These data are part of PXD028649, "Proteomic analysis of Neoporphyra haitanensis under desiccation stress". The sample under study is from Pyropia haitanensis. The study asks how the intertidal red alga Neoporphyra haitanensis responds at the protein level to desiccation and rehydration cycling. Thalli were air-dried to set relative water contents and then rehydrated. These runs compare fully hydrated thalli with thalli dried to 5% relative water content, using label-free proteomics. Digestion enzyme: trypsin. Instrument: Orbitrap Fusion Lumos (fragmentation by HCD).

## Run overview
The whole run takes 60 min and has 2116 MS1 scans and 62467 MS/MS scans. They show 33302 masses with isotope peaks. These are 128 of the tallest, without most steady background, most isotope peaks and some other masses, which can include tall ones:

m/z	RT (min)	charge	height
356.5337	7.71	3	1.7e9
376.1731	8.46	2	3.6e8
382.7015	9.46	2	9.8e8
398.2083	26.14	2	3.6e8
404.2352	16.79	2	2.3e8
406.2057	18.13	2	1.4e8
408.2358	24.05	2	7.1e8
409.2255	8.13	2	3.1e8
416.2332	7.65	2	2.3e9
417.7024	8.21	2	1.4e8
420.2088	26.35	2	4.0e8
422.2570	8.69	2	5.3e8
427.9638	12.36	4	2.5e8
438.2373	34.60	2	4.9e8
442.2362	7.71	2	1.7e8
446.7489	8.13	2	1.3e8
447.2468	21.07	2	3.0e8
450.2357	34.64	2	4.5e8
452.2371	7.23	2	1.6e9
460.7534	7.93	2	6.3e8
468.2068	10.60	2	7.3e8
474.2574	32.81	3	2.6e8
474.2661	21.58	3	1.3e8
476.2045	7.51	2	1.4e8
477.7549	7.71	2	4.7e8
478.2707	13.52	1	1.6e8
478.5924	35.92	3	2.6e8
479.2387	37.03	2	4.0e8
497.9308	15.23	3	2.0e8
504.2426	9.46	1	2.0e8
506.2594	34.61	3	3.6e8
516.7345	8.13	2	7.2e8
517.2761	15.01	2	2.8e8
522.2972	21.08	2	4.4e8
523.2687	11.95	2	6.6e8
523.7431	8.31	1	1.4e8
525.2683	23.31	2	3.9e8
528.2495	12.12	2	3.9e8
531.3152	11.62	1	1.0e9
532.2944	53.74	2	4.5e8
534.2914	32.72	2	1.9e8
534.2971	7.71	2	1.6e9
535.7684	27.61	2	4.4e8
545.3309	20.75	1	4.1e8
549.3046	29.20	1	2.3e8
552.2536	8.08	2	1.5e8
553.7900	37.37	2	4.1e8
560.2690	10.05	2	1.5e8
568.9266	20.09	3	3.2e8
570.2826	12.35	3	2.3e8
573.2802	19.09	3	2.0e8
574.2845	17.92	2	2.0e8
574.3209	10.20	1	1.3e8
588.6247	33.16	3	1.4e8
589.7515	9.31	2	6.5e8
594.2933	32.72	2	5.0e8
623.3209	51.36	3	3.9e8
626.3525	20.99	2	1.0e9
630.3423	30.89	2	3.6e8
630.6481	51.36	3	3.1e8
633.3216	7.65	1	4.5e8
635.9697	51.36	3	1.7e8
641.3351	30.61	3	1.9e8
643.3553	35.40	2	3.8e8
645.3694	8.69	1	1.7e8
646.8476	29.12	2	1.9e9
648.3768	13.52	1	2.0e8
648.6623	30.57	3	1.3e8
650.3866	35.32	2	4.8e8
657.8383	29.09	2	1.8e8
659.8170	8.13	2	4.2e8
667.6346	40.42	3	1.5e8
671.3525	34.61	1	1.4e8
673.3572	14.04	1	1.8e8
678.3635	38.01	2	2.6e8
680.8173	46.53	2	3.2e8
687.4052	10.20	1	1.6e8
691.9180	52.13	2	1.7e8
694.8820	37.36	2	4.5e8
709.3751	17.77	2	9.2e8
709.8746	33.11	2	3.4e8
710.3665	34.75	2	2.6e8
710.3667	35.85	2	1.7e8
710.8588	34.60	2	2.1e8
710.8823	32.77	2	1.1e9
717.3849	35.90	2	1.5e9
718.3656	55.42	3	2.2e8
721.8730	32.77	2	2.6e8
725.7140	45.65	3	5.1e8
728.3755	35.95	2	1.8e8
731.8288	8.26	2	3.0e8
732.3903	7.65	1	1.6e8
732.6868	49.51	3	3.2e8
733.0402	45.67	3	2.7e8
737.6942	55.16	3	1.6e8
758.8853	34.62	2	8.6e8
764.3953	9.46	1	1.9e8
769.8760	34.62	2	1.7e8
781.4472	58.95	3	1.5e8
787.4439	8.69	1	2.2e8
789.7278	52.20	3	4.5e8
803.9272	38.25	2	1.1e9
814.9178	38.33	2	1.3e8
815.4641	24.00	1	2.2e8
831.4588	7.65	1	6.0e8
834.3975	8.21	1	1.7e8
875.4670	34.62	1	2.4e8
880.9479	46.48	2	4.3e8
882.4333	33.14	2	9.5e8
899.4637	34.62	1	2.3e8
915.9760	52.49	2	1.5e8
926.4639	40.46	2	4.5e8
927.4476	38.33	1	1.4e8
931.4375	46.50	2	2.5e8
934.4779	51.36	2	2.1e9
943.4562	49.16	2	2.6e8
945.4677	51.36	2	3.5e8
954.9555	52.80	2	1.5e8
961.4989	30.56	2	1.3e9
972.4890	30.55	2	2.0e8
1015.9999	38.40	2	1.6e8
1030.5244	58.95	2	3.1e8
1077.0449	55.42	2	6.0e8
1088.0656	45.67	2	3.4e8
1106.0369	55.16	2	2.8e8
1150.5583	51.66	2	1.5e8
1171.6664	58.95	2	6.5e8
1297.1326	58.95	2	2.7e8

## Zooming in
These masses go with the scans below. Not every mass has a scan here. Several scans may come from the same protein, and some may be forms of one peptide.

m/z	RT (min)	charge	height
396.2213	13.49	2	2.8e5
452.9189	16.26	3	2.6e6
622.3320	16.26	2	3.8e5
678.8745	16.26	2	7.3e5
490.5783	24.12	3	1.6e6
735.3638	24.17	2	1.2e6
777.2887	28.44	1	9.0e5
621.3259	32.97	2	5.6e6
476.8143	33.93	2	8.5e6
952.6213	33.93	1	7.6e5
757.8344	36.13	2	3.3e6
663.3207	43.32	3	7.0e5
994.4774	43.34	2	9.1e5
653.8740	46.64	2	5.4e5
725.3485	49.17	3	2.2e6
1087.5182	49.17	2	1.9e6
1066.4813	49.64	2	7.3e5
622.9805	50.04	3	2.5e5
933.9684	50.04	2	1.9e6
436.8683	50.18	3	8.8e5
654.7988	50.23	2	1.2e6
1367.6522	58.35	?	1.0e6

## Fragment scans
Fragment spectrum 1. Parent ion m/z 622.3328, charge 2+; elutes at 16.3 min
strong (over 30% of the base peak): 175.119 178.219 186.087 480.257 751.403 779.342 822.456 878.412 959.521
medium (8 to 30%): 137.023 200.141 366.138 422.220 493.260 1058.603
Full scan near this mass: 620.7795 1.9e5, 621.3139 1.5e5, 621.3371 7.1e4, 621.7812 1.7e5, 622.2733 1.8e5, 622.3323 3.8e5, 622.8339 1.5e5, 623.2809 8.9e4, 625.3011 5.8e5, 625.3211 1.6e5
Marked peaks:
175.12	y1
751.40	y6
822.46	y7
959.52	y8
480.26	y8^2
1058.60	y9
186.09	b2
422.22	b4
493.26	b5
Possible identities:
- GQVHATNITFR, 99%

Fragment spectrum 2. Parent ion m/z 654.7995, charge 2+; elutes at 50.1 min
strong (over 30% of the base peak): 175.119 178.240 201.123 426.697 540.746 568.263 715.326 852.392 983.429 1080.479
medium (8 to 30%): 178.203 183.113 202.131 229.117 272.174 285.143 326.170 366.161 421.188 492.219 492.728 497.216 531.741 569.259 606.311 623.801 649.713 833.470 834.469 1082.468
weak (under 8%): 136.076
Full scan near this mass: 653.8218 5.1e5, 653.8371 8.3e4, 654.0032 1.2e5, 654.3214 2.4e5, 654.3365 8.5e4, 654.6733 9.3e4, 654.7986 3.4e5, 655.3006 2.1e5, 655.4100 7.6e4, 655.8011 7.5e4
Marked peaks:
175.12	y1
421.19	y3
568.26	y4
715.33	y5
852.39	y6
426.70	y6^2
983.43	y7
492.22	y7^2
1080.48	y8
540.75	y8^2
229.12	b2
326.17	b3
531.74	y8-18^2
201.12	a2
366.16	internal PMH
Possible identities:
- DLPMHFFMDR, 99%

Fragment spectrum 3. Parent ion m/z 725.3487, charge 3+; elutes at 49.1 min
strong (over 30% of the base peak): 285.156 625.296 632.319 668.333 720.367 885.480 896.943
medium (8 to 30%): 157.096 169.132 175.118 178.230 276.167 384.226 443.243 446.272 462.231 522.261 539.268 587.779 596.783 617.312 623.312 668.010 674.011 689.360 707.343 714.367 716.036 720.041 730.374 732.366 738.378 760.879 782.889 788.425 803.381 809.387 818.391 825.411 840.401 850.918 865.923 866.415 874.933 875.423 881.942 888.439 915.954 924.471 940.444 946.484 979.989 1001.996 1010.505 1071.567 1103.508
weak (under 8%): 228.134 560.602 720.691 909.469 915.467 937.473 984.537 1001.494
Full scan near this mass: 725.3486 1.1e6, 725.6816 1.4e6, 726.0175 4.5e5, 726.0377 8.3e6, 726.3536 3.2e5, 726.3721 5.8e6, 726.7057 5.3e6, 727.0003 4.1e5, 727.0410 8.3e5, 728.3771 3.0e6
Marked peaks:
175.12	y1
276.17	y2
462.23	y4
625.30	y5
738.38	y6
825.41	y7
940.44	y8
1103.51	y9
720.37	y6-18
924.47	b10-18
Possible identities:
- AAINSLVDSAEYDSLYGETR, 90%

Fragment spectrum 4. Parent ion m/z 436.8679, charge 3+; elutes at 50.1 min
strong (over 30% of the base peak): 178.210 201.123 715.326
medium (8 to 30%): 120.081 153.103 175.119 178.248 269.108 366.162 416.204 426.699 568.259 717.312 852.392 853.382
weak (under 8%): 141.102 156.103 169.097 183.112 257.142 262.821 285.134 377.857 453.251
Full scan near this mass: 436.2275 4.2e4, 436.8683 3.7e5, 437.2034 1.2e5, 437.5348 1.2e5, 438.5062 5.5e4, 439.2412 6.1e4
Same neutral mass as scan 2, in a different charge state and at about the same time. Recurring here: that scan's y1, y4, y5, y6 and y6^2.
Marked peaks:
175.12	y1
568.26	y4
715.33	y5
852.39	y6
426.70	y6^2
201.12	a2
269.11	internal MH
366.16	internal PMH
120.08	F immonium
Possible identities:
- DLPMHFFMDR, 90%

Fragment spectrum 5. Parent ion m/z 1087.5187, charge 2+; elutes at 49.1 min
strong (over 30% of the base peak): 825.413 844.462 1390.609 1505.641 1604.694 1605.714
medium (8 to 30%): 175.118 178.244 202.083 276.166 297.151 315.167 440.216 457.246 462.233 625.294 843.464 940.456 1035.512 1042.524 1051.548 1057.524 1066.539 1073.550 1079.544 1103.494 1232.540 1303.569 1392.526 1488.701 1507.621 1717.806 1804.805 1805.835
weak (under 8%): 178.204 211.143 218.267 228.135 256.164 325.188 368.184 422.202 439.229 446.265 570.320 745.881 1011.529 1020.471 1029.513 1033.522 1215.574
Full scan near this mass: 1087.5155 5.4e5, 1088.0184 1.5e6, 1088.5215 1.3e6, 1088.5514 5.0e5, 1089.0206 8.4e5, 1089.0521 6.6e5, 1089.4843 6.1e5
The same neutral mass as scan 3, in a different charge state and at about the same time. Shared peaks include that scan's y1, y2, y4, y5, y7 and y9.
Marked peaks:
175.12	y1
276.17	y2
462.23	y4
625.29	y5
825.41	y7
1103.49	y9
1232.54	y10
1303.57	y11
1390.61	y12
1505.64	y13
1604.69	y14
1717.81	y15
1804.81	y16
256.16	b3
457.25	b5
570.32	b6
439.23	b5-18
440.22	b5-17
202.08	internal NS
228.14	internal IN
315.17	internal INS
Possible identities:
- AAINSLVDSAEYDSLYGETR, 99%

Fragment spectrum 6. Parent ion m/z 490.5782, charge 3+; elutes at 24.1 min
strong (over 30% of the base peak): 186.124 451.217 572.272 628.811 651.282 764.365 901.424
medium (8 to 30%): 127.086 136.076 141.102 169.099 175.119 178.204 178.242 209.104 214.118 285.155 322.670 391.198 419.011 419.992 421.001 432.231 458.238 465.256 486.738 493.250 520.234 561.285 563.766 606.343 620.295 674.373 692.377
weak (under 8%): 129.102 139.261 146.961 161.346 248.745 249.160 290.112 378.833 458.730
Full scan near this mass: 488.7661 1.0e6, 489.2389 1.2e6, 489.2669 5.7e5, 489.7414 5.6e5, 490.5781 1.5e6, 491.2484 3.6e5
Marked peaks:
175.12	y1
391.20	y3
520.23	y4
651.28	y5
764.37	y6
901.42	y7
451.22	y7^2
486.74	y8^2
572.27	y10^2
628.81	y11^2
214.12	b2
563.77	y10-17^2
620.30	y11-17^2
186.12	a2
209.10	internal AH
285.16	internal LGN
Possible identities:
- NVLGNAHLMESER, 99%

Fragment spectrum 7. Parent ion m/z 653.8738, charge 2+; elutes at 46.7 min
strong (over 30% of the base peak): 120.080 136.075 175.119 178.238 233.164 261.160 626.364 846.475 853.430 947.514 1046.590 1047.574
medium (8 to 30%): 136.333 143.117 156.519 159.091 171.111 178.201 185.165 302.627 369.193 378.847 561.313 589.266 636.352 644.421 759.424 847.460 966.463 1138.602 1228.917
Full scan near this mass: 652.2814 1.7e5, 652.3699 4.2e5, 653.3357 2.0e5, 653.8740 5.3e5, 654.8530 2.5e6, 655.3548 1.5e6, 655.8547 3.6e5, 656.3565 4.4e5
Marked peaks:
175.12	y1
644.42	y6
759.42	y7
846.48	y8
947.51	y9
1046.59	y10
261.16	b2
233.16	a2
120.08	F immonium
Possible identities:
- LFVTSDAATILR, 99%

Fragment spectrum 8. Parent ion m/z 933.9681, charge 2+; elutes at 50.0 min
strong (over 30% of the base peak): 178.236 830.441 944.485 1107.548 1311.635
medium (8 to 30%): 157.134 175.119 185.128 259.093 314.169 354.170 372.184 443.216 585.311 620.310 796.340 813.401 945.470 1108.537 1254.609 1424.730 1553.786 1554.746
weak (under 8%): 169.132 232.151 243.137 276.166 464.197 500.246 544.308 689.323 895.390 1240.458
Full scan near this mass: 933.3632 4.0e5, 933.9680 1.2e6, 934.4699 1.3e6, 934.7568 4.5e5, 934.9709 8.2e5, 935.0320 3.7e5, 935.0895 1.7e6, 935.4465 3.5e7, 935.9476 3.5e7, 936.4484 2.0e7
Marked peaks:
175.12	y1
276.17	y2
620.31	y5
830.44	y7
944.49	y8
1107.55	y9
1254.61	y10
1311.64	y11
1424.73	y12
1553.79	y13
185.13	b2
314.17	b3
443.22	b4
813.40	y7-17
157.13	a2
243.14	internal IE
259.09	internal EE
Possible identities:
- AIEELGFYNPITNETR, 99%

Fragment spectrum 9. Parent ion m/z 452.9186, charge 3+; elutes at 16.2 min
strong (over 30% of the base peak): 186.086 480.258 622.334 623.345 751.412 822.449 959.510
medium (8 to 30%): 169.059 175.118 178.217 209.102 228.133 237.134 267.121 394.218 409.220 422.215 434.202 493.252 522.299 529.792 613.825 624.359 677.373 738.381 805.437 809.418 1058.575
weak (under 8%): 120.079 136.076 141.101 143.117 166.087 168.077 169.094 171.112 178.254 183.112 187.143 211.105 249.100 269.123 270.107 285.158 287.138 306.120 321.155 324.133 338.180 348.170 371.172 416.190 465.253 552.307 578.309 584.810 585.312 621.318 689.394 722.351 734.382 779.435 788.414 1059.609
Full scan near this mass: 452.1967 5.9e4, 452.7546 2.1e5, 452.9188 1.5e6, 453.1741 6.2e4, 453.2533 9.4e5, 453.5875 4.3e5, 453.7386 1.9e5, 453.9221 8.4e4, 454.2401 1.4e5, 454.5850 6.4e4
Against scan 1, the neutral mass is about 113.08 Da heavier. The two peak together, so the shorter may have broken off the longer in the ion source. The peaks in common include scan 1's y1, y6, y7, y8 and y8^2.
Marked peaks:
175.12	y1
751.41	y6
822.45	y7
959.51	y8
480.26	y8^2
1058.58	y9
529.79	y9^2
622.33	y11^2
171.11	b2
734.38	y6-17
584.81	y10-18^2
585.31	y10-17^2
613.83	y11-17^2
143.12	a2
186.09	internal GQ
209.10	internal HA
228.13	internal QV
237.13	internal VH
269.12	internal ATN-18
285.16	internal GQV
287.14	internal ATN
409.22	internal VHAT
422.22	internal GQVH
120.08	F immonium
Possible identities:
- IGQVHATNITFR, 99%

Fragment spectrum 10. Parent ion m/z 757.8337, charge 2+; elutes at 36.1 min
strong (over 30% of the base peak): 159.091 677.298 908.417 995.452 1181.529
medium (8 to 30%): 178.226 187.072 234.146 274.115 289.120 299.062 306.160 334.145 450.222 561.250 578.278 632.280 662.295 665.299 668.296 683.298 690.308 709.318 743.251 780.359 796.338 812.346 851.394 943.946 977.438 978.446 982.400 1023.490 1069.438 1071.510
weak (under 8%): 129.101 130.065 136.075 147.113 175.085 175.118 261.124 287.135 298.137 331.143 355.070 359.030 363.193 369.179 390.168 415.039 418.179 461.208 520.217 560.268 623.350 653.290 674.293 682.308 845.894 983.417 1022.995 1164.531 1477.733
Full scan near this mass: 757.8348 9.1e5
Marked peaks:
147.11	y1
709.32	y6
780.36	y7
851.39	y8
908.42	y9
995.45	y10
1181.53	y11
187.07	b2
334.15	b3
520.22	b4
129.10	y1-18
977.44	y10-18
287.14	internal SGAA
331.14	internal WSG
418.18	internal AAM[Oxidation]Q
159.09	W immonium
978.45	y10-18 M+1
Possible identities:
- DAFWSGAAM[Oxidation]QSE[Methyl]GK, 85%

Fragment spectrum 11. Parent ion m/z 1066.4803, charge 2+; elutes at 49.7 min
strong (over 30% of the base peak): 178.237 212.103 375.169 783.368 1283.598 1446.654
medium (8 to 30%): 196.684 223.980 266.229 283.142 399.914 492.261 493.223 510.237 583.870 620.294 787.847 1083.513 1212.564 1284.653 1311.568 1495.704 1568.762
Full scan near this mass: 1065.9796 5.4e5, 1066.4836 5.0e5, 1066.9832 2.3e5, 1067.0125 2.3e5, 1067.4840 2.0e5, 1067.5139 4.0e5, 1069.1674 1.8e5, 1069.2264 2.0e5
Marked peaks:
783.37	y6
1083.51	y9
1212.56	y10
1283.60	y11
1446.65	y12
283.14	a2
Possible identities:
- YFPNYYAESNVFQDVM[Oxidation]K with an M+1 precursor, 90%

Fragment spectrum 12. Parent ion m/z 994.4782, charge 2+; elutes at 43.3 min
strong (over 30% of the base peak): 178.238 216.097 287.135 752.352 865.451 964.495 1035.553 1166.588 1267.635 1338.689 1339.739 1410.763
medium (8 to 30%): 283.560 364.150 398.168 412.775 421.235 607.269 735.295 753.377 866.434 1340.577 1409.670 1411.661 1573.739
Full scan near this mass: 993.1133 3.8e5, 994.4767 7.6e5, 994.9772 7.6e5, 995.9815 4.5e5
Marked peaks:
752.35	y6
865.45	y7
964.50	y8
1035.55	y9
1166.59	y10
1267.64	y11
1338.69	y12
216.10	b2
287.14	b3
607.27	y5-17
398.17	b4-18
364.15	internal AEY
Possible identities:
- SQAEYAATMAVLQQEGYK, 99%

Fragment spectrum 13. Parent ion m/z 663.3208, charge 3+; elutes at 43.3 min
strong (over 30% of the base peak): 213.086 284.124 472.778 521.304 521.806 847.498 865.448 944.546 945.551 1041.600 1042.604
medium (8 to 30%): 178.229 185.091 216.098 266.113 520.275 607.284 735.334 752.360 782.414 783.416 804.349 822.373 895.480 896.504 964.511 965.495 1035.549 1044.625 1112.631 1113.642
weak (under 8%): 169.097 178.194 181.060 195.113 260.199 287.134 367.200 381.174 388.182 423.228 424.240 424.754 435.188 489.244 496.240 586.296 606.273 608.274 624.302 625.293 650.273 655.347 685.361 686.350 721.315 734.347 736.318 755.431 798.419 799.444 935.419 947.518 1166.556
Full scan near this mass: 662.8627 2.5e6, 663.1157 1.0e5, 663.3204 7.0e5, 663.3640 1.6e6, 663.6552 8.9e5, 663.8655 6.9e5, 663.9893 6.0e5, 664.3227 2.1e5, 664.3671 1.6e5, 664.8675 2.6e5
Same neutral mass as scan 12, at another charge and at about the same time. Recurring here: scan 12's b2, b3, y6, y7, y8 and y9.
Marked peaks:
367.20	y3
496.24	y4
624.30	y5
752.36	y6
865.45	y7
964.51	y8
1035.55	y9
216.10	b2
287.13	b3
650.27	b6
721.32	b7
822.37	b8
607.28	y5-17
734.35	y6-18
735.33	y6-17
804.35	b8-18
Possible identities:
- SQAEYAATMAVLQQEGYK, 99%
Likely co-fragmented peptide: DPAPPPVEYVLK, 2+, precursor 662.86. Ions: b2 213.09, y2 260.20, b3 284.12, b4 381.17, y7 847.50, y8 944.55, y9 1041.60, y10 1112.63

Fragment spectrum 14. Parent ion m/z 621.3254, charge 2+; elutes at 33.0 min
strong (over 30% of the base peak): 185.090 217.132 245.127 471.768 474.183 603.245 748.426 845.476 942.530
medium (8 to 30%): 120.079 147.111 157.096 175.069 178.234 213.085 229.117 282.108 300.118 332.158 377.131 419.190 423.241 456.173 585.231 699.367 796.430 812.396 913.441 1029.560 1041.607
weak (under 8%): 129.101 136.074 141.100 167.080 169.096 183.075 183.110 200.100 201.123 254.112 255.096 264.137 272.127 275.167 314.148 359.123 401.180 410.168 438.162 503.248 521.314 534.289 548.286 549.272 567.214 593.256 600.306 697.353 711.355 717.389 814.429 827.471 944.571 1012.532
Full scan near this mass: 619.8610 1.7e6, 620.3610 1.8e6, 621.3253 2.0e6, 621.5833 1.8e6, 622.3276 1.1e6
Marked peaks:
147.11	y1
748.43	y6
845.48	y7
423.24	y7^2
942.53	y8
471.77	y8^2
1029.56	y9
213.09	b2
300.12	b3
129.10	y1-18
827.47	y7-18
1012.53	y9-17
282.11	b3-18
185.09	a2
272.13	a3
503.25	internal PLEY
534.29	internal PPPLE
600.31	internal PPLEY
697.35	internal PPPLEY
699.37	internal PPLEYV
136.07	Y immonium
Possible identities:
- DPSPPPLEYVK, 99%

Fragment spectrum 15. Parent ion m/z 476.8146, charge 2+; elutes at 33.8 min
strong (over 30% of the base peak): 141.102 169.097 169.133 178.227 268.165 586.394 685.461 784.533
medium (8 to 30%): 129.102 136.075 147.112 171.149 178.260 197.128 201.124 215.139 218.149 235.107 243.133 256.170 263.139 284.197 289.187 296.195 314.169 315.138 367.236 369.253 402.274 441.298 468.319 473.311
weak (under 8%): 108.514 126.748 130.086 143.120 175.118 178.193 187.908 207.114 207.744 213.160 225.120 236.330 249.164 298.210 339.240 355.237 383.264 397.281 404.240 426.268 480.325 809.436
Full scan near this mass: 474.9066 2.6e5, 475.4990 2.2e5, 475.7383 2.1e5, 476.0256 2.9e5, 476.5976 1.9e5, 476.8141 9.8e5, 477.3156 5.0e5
Marked peaks:
147.11	y1
218.15	y2
289.19	y3
402.27	y4
473.31	y5
586.39	y6
685.46	y7
784.53	y8
441.30	y9^2
169.10	b2
268.17	b3
367.24	b4
480.33	b5
129.10	y1-18
130.09	y1-17
201.12	y2-17
141.10	a2
339.24	a4
169.13	internal PV-28
197.13	internal PV
213.16	internal VI
284.20	internal VIA
369.25	internal IALA
383.26	internal VVIA
397.28	internal VIAL
Possible identities:
- APVVIALAAK, 99%

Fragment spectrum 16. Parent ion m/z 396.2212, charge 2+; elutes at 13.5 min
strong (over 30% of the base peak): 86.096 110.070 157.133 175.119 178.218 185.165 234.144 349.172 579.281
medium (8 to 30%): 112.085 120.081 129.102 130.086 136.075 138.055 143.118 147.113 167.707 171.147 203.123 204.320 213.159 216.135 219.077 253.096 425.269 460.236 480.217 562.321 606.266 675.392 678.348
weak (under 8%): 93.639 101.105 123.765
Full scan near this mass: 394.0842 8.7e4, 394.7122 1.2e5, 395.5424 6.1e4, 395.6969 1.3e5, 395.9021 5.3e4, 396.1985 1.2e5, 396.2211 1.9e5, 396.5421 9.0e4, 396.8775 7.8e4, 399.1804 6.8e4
Marked peaks:
147.11	y1
234.14	y2
349.17	y3
480.22	y4
579.28	y5
678.35	y6
213.16	b2
129.10	y1-18
130.09	y1-17
216.14	y2-18
185.17	a2
86.10	L/I immonium
Possible identities:
- IVVMDSK, 99%

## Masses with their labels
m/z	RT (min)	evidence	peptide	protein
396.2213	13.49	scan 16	IVVMDSK	rps16
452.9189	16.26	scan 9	IGQVHATNITFR	Uncharacterized protein (A0ACC3CA53)
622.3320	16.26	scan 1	GQVHATNITFR	Uncharacterized protein (A0ACC3CA53)
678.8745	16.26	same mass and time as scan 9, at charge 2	IGQVHATNITFR	Uncharacterized protein (A0ACC3CA53)
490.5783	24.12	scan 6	NVLGNAHLMESER	Uncharacterized protein (A0ACC3CF90)
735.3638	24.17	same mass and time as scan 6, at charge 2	NVLGNAHLMESER	Uncharacterized protein (A0ACC3CF90)
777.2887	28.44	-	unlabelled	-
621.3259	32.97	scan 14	DPSPPPLEYVK	Uncharacterized protein (A0ACC3CA53)
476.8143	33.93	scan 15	APVVIALAAK	Uncharacterized protein (A0ACC3CA53)
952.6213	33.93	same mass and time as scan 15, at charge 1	APVVIALAAK	Uncharacterized protein (A0ACC3CA53)
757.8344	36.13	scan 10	DAFWSGAAM[Oxidation]QSE[Methyl]GK	Uncharacterized protein (A0ACC3CF90)
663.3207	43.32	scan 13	SQAEYAATMAVLQQEGYK	Uncharacterized protein (A0ACC3CF90)
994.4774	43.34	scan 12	SQAEYAATMAVLQQEGYK	Uncharacterized protein (A0ACC3CF90)
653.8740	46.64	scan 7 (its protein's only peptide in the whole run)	LFVTSDAATILR	Uncharacterized protein (A0ACC3CIL0) (rests on one peptide)
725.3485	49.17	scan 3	AAINSLVDSAEYDSLYGETR	Uncharacterized protein (A0ACC3CF90)
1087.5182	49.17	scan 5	AAINSLVDSAEYDSLYGETR	Uncharacterized protein (A0ACC3CF90)
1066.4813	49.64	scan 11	YFPNYYAESNVFQDVM[Oxidation]K with an M+1 precursor	Uncharacterized protein (A0ACC3CF90)
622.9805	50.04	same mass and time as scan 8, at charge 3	AIEELGFYNPITNETR	rps16
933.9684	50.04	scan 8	AIEELGFYNPITNETR	rps16
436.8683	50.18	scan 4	DLPMHFFMDR	Uncharacterized protein (A0ACC3CA53)
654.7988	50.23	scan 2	DLPMHFFMDR	Uncharacterized protein (A0ACC3CA53)
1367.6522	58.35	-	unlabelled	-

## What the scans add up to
- Scans 1, 2, 4, 9, 14 and 15: 5 peptides of Uncharacterized protein (I4F81_009572, A0ACC3CA53, Pyropia yezoensis). These scans cover residues 91-102, 232-242, 349-358 and 389-398 of its 426 residues.
- Scans 3, 5, 6, 10, 11, 12 and 13: 5 peptides of Uncharacterized protein (I4F81_011248, A0ACC3CF90, Pyropia yezoensis). These scans cover residues 195-207, 264-301, 381-394 and 403-419 of its 492 residues.
- Scans 8 and 16: 2 peptides of Small ribosomal subunit protein bS16c (rps16, M9PS19, Pyropia haitanensis). These scans cover residues 19-25 and 32-47 of its 82 residues.